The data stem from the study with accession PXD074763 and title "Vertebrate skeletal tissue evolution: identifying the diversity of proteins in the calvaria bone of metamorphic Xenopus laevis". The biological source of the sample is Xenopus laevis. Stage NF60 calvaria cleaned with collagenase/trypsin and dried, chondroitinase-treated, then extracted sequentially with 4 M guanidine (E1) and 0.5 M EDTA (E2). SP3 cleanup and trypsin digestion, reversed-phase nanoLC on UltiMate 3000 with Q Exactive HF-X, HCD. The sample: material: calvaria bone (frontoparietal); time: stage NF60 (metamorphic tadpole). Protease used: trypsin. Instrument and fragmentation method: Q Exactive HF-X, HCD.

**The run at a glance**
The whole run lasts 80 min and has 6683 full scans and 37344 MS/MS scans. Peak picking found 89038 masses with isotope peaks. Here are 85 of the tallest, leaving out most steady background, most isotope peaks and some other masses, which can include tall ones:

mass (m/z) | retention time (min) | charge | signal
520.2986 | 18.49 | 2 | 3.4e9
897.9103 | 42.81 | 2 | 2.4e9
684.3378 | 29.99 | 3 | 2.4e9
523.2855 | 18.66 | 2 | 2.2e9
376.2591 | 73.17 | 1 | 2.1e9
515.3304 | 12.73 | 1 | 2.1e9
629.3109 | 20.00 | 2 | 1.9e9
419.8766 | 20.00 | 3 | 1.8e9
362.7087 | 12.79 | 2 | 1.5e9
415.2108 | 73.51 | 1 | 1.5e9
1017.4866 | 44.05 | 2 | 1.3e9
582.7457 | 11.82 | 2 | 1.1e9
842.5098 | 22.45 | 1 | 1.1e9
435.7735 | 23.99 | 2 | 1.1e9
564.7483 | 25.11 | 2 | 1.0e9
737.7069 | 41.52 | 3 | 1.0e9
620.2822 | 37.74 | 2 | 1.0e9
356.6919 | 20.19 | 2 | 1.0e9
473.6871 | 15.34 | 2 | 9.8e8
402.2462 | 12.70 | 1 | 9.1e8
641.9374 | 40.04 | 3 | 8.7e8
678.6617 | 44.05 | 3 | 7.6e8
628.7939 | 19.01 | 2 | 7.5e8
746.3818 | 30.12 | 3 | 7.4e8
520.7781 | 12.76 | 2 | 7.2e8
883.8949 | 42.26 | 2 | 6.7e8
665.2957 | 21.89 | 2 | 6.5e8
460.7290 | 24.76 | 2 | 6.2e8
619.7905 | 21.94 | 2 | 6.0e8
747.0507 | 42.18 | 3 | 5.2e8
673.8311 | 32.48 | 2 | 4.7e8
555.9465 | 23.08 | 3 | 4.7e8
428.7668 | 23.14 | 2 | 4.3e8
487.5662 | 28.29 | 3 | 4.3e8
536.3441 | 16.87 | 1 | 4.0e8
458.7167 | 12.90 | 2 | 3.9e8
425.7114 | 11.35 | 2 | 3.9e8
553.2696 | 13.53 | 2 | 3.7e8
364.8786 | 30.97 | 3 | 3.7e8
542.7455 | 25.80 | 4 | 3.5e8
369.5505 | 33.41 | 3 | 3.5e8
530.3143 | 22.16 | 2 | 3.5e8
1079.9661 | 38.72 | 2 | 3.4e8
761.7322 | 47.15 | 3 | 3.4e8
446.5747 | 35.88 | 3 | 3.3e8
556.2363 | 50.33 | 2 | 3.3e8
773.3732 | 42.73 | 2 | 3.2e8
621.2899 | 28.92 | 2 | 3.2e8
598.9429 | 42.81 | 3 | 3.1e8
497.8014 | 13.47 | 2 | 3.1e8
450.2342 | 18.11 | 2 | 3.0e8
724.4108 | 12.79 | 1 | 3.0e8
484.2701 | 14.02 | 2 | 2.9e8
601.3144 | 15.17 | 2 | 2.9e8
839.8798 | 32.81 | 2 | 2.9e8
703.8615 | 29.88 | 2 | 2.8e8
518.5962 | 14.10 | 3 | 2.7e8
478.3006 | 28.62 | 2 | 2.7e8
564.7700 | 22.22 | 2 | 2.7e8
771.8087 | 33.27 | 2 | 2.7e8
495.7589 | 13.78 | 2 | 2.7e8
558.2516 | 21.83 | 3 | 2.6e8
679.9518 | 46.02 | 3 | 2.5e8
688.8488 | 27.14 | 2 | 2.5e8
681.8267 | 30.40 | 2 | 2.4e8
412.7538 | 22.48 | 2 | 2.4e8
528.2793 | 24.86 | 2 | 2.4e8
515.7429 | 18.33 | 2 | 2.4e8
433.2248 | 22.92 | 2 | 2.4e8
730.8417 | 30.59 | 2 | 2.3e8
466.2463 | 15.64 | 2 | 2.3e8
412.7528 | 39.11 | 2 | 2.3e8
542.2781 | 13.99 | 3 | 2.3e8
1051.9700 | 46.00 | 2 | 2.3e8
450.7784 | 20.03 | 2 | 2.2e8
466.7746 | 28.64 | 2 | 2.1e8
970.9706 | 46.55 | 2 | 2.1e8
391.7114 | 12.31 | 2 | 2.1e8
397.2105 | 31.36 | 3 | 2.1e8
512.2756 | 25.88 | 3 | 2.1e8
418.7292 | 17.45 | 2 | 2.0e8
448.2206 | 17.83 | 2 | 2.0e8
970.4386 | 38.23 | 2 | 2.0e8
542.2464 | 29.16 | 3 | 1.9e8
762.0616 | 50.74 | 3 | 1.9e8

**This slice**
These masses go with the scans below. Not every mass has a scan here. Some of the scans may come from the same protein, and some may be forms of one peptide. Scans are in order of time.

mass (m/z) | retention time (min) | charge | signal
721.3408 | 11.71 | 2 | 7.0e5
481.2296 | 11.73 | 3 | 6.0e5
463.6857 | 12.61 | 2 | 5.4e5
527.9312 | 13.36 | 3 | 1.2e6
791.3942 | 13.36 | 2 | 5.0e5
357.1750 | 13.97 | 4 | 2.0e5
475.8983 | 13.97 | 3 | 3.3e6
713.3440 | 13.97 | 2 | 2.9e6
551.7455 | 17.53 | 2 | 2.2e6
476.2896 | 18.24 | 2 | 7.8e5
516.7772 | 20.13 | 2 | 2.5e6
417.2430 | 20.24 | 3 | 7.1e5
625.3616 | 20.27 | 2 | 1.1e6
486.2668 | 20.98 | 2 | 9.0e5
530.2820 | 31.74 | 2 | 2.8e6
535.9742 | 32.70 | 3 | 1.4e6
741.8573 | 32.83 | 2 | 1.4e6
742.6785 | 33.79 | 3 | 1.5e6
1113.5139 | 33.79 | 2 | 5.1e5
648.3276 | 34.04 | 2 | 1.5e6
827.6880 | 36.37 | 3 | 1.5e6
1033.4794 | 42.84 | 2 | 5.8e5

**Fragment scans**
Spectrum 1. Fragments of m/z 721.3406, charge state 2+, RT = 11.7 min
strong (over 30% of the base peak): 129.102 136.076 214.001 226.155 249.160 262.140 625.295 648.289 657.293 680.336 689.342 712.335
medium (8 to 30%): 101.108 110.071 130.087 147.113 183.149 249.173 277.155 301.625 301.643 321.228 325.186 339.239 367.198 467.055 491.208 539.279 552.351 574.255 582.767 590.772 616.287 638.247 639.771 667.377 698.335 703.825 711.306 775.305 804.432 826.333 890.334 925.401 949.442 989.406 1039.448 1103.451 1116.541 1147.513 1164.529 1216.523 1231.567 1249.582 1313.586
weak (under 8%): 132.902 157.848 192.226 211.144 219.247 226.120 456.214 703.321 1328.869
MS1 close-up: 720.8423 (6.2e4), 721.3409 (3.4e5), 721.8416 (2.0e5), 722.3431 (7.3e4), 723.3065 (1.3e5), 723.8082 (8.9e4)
Interpretation: KPLNVDHM[Oxidation]NDDK
Assignment confidence: 0.99
Annotation: 101.108 (a1), 110.071 (imm. H), 129.102 (y1-18), 130.087 (y1-17), 147.113 (y1), 183.149 (PL-28 internal), 211.144 (PL internal), 226.155 (b2), 262.140 (y2), 321.228 (b3-18), 325.186 (b6-18^2+), 339.239 (b3), 491.208 (y4), 539.279 (PLNVD internal), 552.351 (b5), 590.772 (b10^2+), 625.295 (y11-64^2+), 638.247 (y5), 639.771 (b11-17^2+), 648.289 (b11^2+), 657.293 (y11^2+), 667.377 (b6), 689.342 (precursor-64^2+), 711.306 (y6-64), 712.335 (precursor-18^2+), 775.305 (y6), 804.432 (b7), 826.333 (y7-64), 890.334 (y7), 925.401 (y8-64), 989.406 (y8), 1039.448 (y9-64), 1103.451 (y9), 1116.541 (b10-64), 1216.523 (y10), 1231.567 (b11-64), 1249.582 (y11-64), 1313.586 (y11)

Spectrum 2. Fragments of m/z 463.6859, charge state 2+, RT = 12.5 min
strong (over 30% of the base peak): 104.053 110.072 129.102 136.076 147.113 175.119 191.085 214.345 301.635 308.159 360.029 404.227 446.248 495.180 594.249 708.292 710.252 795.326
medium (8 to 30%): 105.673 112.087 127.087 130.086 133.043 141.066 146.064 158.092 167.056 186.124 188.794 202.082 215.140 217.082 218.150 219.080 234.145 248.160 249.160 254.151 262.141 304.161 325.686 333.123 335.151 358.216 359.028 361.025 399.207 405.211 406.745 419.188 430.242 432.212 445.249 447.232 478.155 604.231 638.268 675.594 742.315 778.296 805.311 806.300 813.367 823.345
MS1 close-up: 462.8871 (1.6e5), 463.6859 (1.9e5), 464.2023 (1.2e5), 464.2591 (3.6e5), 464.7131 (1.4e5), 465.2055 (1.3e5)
Interpretation: MSNVC[Carbamidomethyl]C[Carbamidomethyl]R
Assignment confidence: 0.99
Annotation: 104.053 (imm. M), 112.087 (imm. R-17), 133.043 (imm. C(cam)), 158.092 (y1-17), 175.119 (y1), 191.085 (a2), 219.080 (b2), 333.123 (b3), 335.151 (y2), 478.155 (y3-17), 495.180 (y3), 594.249 (y4), 708.292 (y5), 778.296 (y6-17), 795.326 (y6)

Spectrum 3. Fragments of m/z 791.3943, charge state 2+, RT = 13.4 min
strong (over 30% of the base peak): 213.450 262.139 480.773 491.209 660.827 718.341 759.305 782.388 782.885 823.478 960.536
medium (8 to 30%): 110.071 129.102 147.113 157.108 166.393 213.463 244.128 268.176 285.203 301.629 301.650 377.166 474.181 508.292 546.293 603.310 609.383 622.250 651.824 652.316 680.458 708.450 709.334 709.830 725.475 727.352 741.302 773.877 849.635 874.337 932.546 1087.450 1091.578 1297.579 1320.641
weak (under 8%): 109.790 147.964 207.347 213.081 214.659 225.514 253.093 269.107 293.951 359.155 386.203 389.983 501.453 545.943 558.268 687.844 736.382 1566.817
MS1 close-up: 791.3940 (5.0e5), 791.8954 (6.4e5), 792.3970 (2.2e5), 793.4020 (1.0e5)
Relative to scan 1, the neutral mass is about 140.11 Da heavier. Recurring here: scan 1's y1, y2 and y4. Shifted by that mass, divided by the ion's charge: scan 1's b10^2+ to 660.827 (b11^2+ here), b11^2+ to 718.341 (b12^2+ here).
Interpretation: RKPLNVDHMNDDK
Assignment confidence: 0.99
Annotation: 110.071 (imm. H), 129.102 (y1-18), 147.113 (y1), 244.128 (y2-18), 253.093 (DH internal), 262.139 (y2), 268.176 (b2-17), 269.107 (HM internal), 285.203 (b2), 359.155 (y3-18), 377.166 (y3), 474.181 (y4-17), 480.773 (b8^2+), 491.209 (y4), 546.293 (b9^2+), 603.310 (b10^2+), 609.383 (b5), 622.250 (y5), 651.824 (b11-18^2+), 652.316 (b11-17^2+), 660.827 (b11^2+), 680.458 (a6), 708.450 (b6), 709.334 (b12-18^2+), 709.830 (b12-17^2+), 718.341 (b12^2+), 741.302 (y6-18), 759.305 (y6), 782.388 (precursor-18^2+), 782.885 (precursor-17^2+), 823.478 (b7), 874.337 (y7), 932.546 (a8), 960.536 (b8), 1087.450 (y9), 1091.578 (b9), 1297.579 (y11), 1320.641 (b11)

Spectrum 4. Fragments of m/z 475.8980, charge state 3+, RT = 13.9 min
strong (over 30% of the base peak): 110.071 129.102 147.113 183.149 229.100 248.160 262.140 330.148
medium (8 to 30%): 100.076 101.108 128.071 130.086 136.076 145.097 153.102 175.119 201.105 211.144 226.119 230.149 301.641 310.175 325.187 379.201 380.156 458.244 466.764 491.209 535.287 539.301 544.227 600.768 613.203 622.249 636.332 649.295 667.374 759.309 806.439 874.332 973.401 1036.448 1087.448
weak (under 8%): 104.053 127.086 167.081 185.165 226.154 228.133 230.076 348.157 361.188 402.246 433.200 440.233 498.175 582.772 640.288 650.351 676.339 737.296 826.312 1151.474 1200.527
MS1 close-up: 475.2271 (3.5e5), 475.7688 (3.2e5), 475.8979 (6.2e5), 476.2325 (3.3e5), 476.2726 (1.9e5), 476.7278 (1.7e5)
Against scan 1, the neutral mass is about 15.99 Da lighter. Recurring here: that scan's b2, b6, y1, y2 and y4. Shifted by that mass, divided by the ion's charge: that scan's b10^2+ to 582.772, b11^2+ to 640.288, y5 to 622.249, y6 to 759.309, y7 to 874.332.
Interpretation: KPLNVDHMNDDK
Assignment confidence: 0.99
Annotation: 101.108 (a1), 104.053 (imm. M), 110.071 (imm. H), 129.102 (y1-18), 130.086 (y1-17), 147.113 (y1), 226.154 (b2), 262.140 (y2), 325.187 (b6-18^2+), 380.156 (y6^2+), 433.200 (y11^3+), 491.209 (y4), 498.175 (DHMN internal), 544.227 (y9^2+), 582.772 (b10^2+), 600.768 (y10^2+), 622.249 (y5), 640.288 (b11^2+), 649.295 (y11^2+), 650.351 (b6-17), 667.374 (b6), 676.339 (PLNVDH internal), 759.309 (y6), 874.332 (y7), 973.401 (y8), 1087.448 (y9), 1200.527 (y10)

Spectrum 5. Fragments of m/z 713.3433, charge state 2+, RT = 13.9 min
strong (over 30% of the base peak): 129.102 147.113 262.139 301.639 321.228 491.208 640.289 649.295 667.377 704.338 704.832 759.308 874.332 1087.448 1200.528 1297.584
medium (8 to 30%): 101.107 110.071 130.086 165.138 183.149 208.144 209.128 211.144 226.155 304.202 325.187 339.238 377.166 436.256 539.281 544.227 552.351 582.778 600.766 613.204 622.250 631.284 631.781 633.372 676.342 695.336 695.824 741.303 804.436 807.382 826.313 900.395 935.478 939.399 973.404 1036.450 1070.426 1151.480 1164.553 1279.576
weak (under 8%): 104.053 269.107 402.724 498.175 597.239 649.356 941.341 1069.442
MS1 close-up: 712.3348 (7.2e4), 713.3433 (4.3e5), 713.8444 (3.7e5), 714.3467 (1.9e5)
The same neutral mass as scan 4, in a different charge state and at about the same time. The peaks in common include scan 4's y6, y7, y8, y9, y9^2+, y10, y10^2+ and y11^2+.
Interpretation: KPLNVDHMNDDK
Assignment confidence: 0.99
Annotation: 101.107 (a1), 104.053 (imm. M), 110.071 (imm. H), 129.102 (y1-18), 130.086 (y1-17), 147.113 (y1), 183.149 (PL-28 internal), 208.144 (b2-18), 209.128 (b2-17), 211.144 (PL internal), 226.155 (b2), 262.139 (y2), 269.107 (HM internal), 321.228 (b3-18), 325.187 (b6-18^2+), 339.238 (b3), 377.166 (y3), 402.724 (b7^2+), 436.256 (b4-17), 491.208 (y4), 498.175 (DHMN internal), 539.281 (PLNVD internal), 544.227 (y9^2+), 552.351 (b5), 582.778 (b10^2+), 600.766 (y10^2+), 622.250 (y5), 631.284 (b11-18^2+), 631.781 (b11-17^2+), 640.289 (b11^2+), 649.295 (y11^2+), 667.377 (b6), 676.342 (PLNVDH internal), 704.338 (precursor-18^2+), 704.832 (precursor-17^2+), 741.303 (y6-18), 759.308 (y6), 804.436 (b7), 874.332 (y7), 935.478 (b8), 973.404 (y8), 1069.442 (y9-18), 1070.426 (y9-17), 1087.448 (y9), 1164.553 (b10), 1200.528 (y10), 1279.576 (b11), 1297.584 (y11)

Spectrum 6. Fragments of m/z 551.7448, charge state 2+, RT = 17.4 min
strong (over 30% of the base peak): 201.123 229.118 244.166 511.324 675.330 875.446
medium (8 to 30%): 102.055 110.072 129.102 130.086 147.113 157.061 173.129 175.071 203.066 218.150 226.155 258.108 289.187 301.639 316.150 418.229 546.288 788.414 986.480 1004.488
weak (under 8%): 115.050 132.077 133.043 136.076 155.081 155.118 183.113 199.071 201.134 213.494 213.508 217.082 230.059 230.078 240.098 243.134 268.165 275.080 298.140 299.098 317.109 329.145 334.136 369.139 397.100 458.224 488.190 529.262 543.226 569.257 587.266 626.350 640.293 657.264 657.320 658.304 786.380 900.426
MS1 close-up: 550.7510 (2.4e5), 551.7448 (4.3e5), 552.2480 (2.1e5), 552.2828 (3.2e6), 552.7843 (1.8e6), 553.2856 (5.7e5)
Interpretation: SDNC[Carbamidomethyl]DPGLPK
Assignment confidence: 0.99
Annotation: 129.102 (y1-18), 130.086 (y1-17), 133.043 (imm. C(cam)), 147.113 (y1), 175.071 (a2), 203.066 (b2), 226.155 (y2-18), 244.166 (y2), 268.165 (PGL internal), 299.098 (b3-18), 317.109 (b3), 511.324 (y5), 543.226 (precursor-17^2+), 626.350 (y6), 786.380 (y7), 900.426 (y8)
Probable co-eluting peptide: VESLEQEAAK (2+), giving 218.150 (y2), 229.118 (b2), 289.187 (y3), 316.150 (b3), 418.229 (y4), 546.288 (y5), 675.330 (y6), 788.414 (y7), 875.446 (y8), 1004.488 (y9)

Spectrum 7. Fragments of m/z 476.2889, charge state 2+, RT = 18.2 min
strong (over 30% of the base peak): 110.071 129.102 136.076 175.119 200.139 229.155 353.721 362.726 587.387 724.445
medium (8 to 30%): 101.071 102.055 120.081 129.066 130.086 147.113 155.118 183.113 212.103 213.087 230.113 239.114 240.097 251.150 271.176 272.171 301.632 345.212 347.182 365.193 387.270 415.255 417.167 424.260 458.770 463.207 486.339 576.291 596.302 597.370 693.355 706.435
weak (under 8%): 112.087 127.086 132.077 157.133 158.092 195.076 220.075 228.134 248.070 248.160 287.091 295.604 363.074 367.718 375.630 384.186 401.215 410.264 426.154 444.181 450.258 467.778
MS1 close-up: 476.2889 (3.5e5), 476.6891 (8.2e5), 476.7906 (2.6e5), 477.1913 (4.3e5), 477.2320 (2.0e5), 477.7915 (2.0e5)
Interpretation: NLHTVVLR
Assignment confidence: 0.80
Annotation: 110.071 (imm. H), 112.087 (imm. R-17), 158.092 (y1-17), 175.119 (y1), 200.139 (a2), 228.134 (b2), 239.114 (HT internal), 251.150 (LH internal), 271.176 (y2-17), 347.182 (b3-18), 353.721 (y6-18^2+), 362.726 (y6^2+), 365.193 (b3), 387.270 (y3), 410.264 (y7-18^2+), 467.778 (precursor-17^2+), 486.339 (y4), 587.387 (y5), 706.435 (y6-18), 724.445 (y6)

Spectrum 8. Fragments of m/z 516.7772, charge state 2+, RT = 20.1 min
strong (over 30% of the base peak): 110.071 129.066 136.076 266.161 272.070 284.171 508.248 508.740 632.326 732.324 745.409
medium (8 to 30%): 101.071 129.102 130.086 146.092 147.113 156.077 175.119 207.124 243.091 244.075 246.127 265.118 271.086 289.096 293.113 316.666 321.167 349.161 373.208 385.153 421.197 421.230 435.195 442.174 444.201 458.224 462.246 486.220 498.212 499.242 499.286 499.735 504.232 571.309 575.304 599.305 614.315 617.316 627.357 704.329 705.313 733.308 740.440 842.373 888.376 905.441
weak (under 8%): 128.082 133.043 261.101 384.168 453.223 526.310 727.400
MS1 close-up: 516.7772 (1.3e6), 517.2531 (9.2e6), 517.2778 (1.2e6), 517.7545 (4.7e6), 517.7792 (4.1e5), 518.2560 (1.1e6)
Interpretation: YEITTLHR
Assignment confidence: 0.60
Annotation: 110.071 (imm. H), 136.076 (imm. Y), 175.119 (y1), 265.118 (a2), 293.113 (b2), 526.310 (y4), 627.357 (y5), 740.440 (y6)

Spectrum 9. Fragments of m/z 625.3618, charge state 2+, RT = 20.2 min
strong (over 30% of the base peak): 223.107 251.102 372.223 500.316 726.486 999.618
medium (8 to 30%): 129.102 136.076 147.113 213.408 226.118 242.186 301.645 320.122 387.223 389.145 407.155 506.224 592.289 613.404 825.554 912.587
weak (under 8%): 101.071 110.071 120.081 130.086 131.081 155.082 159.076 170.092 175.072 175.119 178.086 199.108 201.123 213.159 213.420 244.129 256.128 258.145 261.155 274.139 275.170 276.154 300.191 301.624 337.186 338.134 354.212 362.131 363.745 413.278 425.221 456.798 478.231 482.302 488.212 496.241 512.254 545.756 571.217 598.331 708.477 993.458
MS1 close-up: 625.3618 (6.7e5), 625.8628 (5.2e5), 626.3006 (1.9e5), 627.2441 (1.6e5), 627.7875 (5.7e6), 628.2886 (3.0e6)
Interpretation: SYSSVILKPQK
Assignment confidence: 0.99
Annotation: 101.071 (imm. Q), 129.102 (y1-18), 130.086 (y1-17), 136.076 (imm. Y), 147.113 (y1), 175.072 (SS internal), 213.159 (VI internal), 223.107 (a2), 226.118 (PQ internal), 242.186 (LK internal), 251.102 (b2), 256.128 (SSV-18 internal), 258.145 (y2-17), 274.139 (SSV internal), 275.170 (y2), 300.191 (SVI internal), 320.122 (b3-18), 338.134 (b3), 354.212 (y3-18), 363.745 (y6^2+), 372.223 (y3), 387.223 (SSVI internal), 407.155 (b4-18), 413.278 (y7^2+), 456.798 (y8^2+), 500.316 (y4), 506.224 (b5-18), 613.404 (y5), 726.486 (y6), 825.554 (y7), 912.587 (y8), 999.618 (y9)

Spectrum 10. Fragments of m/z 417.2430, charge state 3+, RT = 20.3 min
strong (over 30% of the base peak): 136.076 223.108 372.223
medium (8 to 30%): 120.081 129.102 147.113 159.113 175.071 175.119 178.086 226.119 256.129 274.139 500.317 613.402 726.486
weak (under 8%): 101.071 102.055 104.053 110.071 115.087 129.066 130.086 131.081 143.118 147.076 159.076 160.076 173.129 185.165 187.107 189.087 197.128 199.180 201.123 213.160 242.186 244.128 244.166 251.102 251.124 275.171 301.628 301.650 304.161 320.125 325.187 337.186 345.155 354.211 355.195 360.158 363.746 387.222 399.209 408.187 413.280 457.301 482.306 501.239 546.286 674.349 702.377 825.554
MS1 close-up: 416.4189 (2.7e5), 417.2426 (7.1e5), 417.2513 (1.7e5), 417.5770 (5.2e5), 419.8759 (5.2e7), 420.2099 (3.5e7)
The same neutral mass as scan 9, at another charge and at about the same time. Shared peaks include that scan's y2, y3, y4, y5, y6, y6^2+, y7 and y7^2+.
Interpretation: SYSSVILKPQK
Assignment confidence: 0.99
Annotation: 101.071 (imm. Q), 129.102 (y1-18), 130.086 (y1-17), 136.076 (imm. Y), 147.076 (SS-28 internal), 147.113 (y1), 159.113 (SV-28 internal), 175.071 (SS internal), 185.165 (VI-28 internal), 187.107 (SV internal), 213.160 (VI internal), 223.108 (a2), 226.119 (PQ internal), 242.186 (LK internal), 251.102 (b2), 256.129 (SSV-18 internal), 274.139 (SSV internal), 275.171 (y2), 320.125 (b3-18), 354.211 (y3-18), 355.195 (y3-17), 363.746 (y6^2+), 372.223 (y3), 387.222 (SSVI internal), 413.280 (y7^2+), 482.306 (y4-18), 500.317 (y4), 613.402 (y5), 726.486 (y6), 825.554 (y7)

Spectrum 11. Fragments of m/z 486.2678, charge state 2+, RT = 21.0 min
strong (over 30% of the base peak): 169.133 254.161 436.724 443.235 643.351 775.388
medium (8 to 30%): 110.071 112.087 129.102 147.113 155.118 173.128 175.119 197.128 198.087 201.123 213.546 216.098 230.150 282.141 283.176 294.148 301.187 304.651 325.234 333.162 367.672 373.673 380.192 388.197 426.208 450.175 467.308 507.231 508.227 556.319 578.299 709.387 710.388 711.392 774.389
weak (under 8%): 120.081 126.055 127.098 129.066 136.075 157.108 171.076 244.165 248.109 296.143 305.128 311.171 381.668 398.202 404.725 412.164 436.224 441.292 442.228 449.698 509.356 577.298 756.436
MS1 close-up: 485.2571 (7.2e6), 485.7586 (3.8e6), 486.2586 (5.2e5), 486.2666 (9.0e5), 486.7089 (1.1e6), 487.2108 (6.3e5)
Interpretation: AGSISIPNGR
Assignment confidence: 0.99
Annotation: 112.087 (imm. R-17), 129.066 (b2), 157.108 (y1-18), 175.119 (y1), 198.087 (b3-18), 216.098 (b3), 311.171 (b4-18), 398.202 (b5-18), 426.208 (y4-17), 443.235 (y4), 556.319 (y5), 643.351 (y6), 756.436 (y7)

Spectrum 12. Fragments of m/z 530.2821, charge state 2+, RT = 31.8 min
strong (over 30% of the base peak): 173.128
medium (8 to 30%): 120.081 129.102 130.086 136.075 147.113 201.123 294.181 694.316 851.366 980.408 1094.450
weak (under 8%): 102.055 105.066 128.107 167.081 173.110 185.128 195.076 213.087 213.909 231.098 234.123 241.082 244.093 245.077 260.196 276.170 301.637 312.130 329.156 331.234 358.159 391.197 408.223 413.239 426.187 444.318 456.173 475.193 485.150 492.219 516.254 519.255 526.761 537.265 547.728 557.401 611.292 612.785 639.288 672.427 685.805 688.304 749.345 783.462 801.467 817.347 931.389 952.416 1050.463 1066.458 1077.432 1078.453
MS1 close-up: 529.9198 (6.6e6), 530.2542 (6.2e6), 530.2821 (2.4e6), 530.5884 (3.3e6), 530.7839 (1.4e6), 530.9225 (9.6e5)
Interpretation: EEEDIIALK
Assignment confidence: 0.99
Annotation: 102.055 (a1), 129.102 (y1-18), 130.086 (y1-17), 147.113 (y1), 231.098 (a2), 241.082 (b2-18), 260.196 (y2), 331.234 (y3), 444.318 (y4), 485.150 (b4-18), 557.401 (y5), 672.427 (y6), 783.462 (y7-18), 801.467 (y7)

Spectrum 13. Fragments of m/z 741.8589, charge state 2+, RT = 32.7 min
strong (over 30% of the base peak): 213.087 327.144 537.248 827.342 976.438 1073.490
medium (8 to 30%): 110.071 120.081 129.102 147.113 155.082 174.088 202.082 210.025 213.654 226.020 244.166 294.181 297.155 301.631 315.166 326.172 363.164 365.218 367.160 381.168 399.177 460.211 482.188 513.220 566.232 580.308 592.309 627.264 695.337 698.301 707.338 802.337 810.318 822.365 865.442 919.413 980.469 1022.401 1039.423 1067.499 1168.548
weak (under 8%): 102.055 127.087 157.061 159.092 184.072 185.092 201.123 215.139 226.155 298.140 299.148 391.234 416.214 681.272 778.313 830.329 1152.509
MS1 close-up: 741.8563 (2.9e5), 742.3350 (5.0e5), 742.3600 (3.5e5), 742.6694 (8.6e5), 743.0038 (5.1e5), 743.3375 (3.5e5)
Interpretation: NSLTSN[Deamidated]GIDSQAFK
Assignment confidence: 0.99
Annotation: 120.081 (imm. F), 129.102 (y1-18), 147.113 (y1), 174.088 (a2), 184.072 (b2-18), 202.082 (b2), 294.181 (y2), 297.155 (b3-18), 298.140 (b3-17), 315.166 (b3), 365.218 (y3), 416.214 (b4), 580.308 (y5), 695.337 (y6), 865.442 (y8), 980.469 (y9), 1067.499 (y10), 1168.548 (y11)

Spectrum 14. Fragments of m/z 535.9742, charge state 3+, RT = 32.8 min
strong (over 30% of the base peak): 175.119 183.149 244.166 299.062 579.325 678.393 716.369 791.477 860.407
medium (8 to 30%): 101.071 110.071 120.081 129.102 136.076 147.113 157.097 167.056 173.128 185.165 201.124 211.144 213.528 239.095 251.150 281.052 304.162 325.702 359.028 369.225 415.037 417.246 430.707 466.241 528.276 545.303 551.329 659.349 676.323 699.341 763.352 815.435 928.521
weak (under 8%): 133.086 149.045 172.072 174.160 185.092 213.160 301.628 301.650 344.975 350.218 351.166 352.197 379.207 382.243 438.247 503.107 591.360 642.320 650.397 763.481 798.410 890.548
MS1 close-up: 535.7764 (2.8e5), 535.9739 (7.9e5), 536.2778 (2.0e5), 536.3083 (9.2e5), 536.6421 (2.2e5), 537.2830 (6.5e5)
Interpretation: SLQHLVLVGNQIER
Assignment confidence: 0.99
Annotation: 101.071 (imm. Q), 110.071 (imm. H), 129.102 (VG-28 internal), 157.097 (VG internal), 172.072 (GN internal), 173.128 (a2), 175.119 (y1), 185.165 (LV-28 internal), 201.124 (b2), 213.160 (LV internal), 251.150 (HL internal), 304.162 (y2), 350.218 (HLV internal), 379.207 (LQH internal), 417.246 (y3), 438.247 (a4), 466.241 (b4), 528.276 (y4-17), 545.303 (y4), 551.329 (a5), 579.325 (b5), 642.320 (y5-17), 650.397 (a6), 659.349 (y5), 678.393 (b6), 699.341 (y6-17), 716.369 (y6), 763.481 (a7), 791.477 (b7), 798.410 (y7-17), 815.435 (y7), 890.548 (b8), 928.521 (y8)

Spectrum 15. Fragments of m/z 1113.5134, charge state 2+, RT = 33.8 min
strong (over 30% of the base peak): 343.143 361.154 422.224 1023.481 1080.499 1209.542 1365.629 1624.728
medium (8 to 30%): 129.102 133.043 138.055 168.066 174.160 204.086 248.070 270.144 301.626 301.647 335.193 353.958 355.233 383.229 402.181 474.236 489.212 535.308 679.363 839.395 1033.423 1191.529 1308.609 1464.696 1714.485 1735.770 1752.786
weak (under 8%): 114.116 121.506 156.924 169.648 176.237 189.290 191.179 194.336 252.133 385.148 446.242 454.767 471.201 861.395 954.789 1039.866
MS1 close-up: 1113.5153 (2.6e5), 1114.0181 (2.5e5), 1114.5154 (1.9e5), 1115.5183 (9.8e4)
Interpretation: LSC[Carbamidomethyl]IQC[Carbamidomethyl]VGVEGPSC[Carbamidomethyl]SGISTSK
Assignment confidence: 0.99
Annotation: 129.102 (y1-18), 133.043 (imm. C(cam)), 248.070 (SC[Carbamidomethyl] internal), 335.193 (y3), 343.143 (b3-18), 361.154 (b3), 402.181 (C[Carbamidomethyl]IQ internal), 422.224 (y4), 446.242 (a4), 474.236 (b4), 489.212 (SC[Carbamidomethyl]IQ internal), 535.308 (y5), 679.363 (y7), 839.395 (y8), 861.395 (b7), 1023.481 (y10), 1080.499 (y11), 1191.529 (y12-18), 1209.542 (y12), 1308.609 (y13), 1365.629 (y14), 1464.696 (y15), 1624.728 (y16), 1735.770 (y17-17), 1752.786 (y17)

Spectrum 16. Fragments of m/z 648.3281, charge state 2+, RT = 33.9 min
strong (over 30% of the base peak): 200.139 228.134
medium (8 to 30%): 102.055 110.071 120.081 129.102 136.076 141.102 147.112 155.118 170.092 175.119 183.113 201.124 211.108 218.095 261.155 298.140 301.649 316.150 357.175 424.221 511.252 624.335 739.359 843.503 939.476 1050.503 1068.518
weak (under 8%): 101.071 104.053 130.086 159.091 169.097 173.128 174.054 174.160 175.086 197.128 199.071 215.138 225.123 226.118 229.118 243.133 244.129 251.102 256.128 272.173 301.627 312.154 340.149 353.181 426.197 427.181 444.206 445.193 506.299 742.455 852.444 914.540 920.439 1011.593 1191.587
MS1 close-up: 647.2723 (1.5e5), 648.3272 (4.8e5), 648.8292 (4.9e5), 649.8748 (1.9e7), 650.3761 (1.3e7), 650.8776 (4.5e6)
Interpretation: NLESIDLSYNK
Assignment confidence: 0.99
Annotation: 102.055 (imm. E), 129.102 (y1-18), 130.086 (y1-17), 136.076 (imm. Y), 147.112 (y1), 173.128 (SI-28 internal), 183.113 (SI-18 internal), 200.139 (a2), 201.124 (SI internal), 211.108 (b2-17), 215.138 (LE-28 internal), 225.123 (LE-18 internal), 228.134 (b2), 229.118 (ID internal), 243.133 (LE internal), 244.129 (y2-17), 251.102 (SY internal), 261.155 (y2), 298.140 (SID-18 internal), 316.150 (SID internal), 340.149 (b3-17), 357.175 (b3), 424.221 (y3), 426.197 (b4-18), 427.181 (b4-17), 444.206 (b4), 445.193 (ESID internal), 511.252 (y4), 624.335 (y5), 739.359 (y6), 852.444 (y7), 939.476 (y8), 1050.503 (y9-18), 1068.518 (y9)

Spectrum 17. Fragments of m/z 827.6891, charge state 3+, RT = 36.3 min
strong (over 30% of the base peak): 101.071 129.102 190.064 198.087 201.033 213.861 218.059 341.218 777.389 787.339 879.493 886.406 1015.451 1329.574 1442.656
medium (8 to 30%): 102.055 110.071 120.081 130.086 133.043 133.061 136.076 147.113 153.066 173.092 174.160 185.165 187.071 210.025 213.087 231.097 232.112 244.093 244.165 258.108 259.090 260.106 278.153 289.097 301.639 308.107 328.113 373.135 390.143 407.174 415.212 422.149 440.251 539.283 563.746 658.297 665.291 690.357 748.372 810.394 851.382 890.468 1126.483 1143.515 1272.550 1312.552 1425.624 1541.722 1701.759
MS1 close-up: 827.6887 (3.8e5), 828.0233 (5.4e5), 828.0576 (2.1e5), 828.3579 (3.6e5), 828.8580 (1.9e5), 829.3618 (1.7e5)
Interpretation: GC[Carbamidomethyl]ATENFC[Carbamidomethyl]VIGEQEVENEHMK
Assignment confidence: 0.99
Annotation: 101.071 (imm. Q), 102.055 (imm. E), 110.071 (imm. H), 120.081 (imm. F), 129.102 (y1-18), 130.086 (y1-17), 133.043 (imm. C(cam)), 147.113 (y1), 173.092 (AT internal), 187.071 (GE internal), 190.064 (a2), 213.087 (TE-18 internal), 218.059 (b2), 231.097 (TE internal), 232.112 (C[Carbamidomethyl]V-28 internal), 244.093 (EN internal), 258.108 (EQ internal), 260.106 (C[Carbamidomethyl]V internal), 278.153 (y2), 289.097 (b3), 308.107 (FC[Carbamidomethyl] internal), 373.135 (ENE internal), 390.143 (b4), 407.174 (FC[Carbamidomethyl]V internal), 415.212 (y3), 422.149 (NFC[Carbamidomethyl] internal), 563.746 (y9-17^2+), 658.297 (y5), 665.291 (y11^2+), 787.339 (y6), 851.382 (y14^2+), 886.406 (y7), 1015.451 (y8), 1126.483 (y9-17), 1143.515 (y9), 1272.550 (y10), 1312.552 (y11-17), 1329.574 (y11), 1425.624 (y12-17), 1442.656 (y12), 1541.722 (y13), 1701.759 (y14)

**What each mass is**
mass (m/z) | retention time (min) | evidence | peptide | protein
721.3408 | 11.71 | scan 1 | KPLNVDHM[Oxidation]NDDK | tnnt3.S
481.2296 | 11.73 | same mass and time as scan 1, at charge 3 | KPLNVDHM[Oxidation]NDDK | tnnt3.S
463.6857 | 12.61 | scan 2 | MSNVC[Carbamidomethyl]C[Carbamidomethyl]R | Phospholipase A2 inhibitor and Ly6/PLAUR domain-containing protein-like (A0A8J1LDN8)
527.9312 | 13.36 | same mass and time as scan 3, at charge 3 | RKPLNVDHMNDDK | tnnt3.S
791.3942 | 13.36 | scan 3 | RKPLNVDHMNDDK | tnnt3.S
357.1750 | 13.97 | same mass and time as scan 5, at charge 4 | KPLNVDHMNDDK | tnnt3.S
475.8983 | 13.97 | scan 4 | KPLNVDHMNDDK | tnnt3.S
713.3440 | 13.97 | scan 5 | KPLNVDHMNDDK | tnnt3.S
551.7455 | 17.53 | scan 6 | SDNC[Carbamidomethyl]DPGLPK | Phospholipase A2 inhibitor and Ly6/PLAUR domain-containing protein-like (A0A8J1LDN8)
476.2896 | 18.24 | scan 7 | NLHTVVLR (uncertain) | ecm2.1.L, if the peptide is right
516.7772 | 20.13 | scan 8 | YEITTLHR (uncertain) | a variant or close relative of tnnt3.S, if the peptide is right
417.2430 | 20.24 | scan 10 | SYSSVILKPQK | ecm2.1.L
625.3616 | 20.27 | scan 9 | SYSSVILKPQK | ecm2.1.L
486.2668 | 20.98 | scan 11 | AGSISIPNGR | Phospholipase A2 inhibitor and Ly6/PLAUR domain-containing protein-like (A0A8J1LDN8)
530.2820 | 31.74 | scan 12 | EEEDIIALK | tnnt3.S
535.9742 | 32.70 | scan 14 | SLQHLVLVGNQIER | ecm2.1.L
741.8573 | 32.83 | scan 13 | NSLTSN[Deamidated]GIDSQAFK | ecm2.1.L
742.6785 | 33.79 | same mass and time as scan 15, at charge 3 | LSC[Carbamidomethyl]IQC[Carbamidomethyl]VGVEGPSC[Carbamidomethyl]SGISTSK | Phospholipase A2 inhibitor and Ly6/PLAUR domain-containing protein-like (A0A8J1LDN8)
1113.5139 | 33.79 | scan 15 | LSC[Carbamidomethyl]IQC[Carbamidomethyl]VGVEGPSC[Carbamidomethyl]SGISTSK | Phospholipase A2 inhibitor and Ly6/PLAUR domain-containing protein-like (A0A8J1LDN8)
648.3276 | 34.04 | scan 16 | NLESIDLSYNK | ecm2.1.L
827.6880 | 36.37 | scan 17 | GC[Carbamidomethyl]ATENFC[Carbamidomethyl]VIGEQEVENEHMK | Phospholipase A2 inhibitor and Ly6/PLAUR domain-containing protein-like (A0A8J1LDN8)
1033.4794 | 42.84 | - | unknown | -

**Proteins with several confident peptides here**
- Scans 1, 3, 4, 5 and 12: 3 peptides of Troponin T3, fast skeletal type S homeolog isoform X1 (tnnt3.S, A0A8J0V4M9). These scans cover residues 105-113 and 203-215 of its 277 residues. Scan 8 may belong here too.
- Scans 2, 6, 11, 15 and 17: 5 peptides of Phospholipase A2 inhibitor and Ly6/PLAUR domain-containing protein-like (LOC121396611, A0A8J1LDN8). These scans cover residues 21-41, 81-90, 93-109 and 167-187 of its 221 residues.
- Scans 9, 10, 13, 14 and 16: 4 peptides of Extracellular matrix protein 2 (ecm2.1.L, A0A8J1MY11). These scans cover residues 412-425, 571-581, 592-605 and 722-732 of its 734 residues. Scan 7 may belong here too.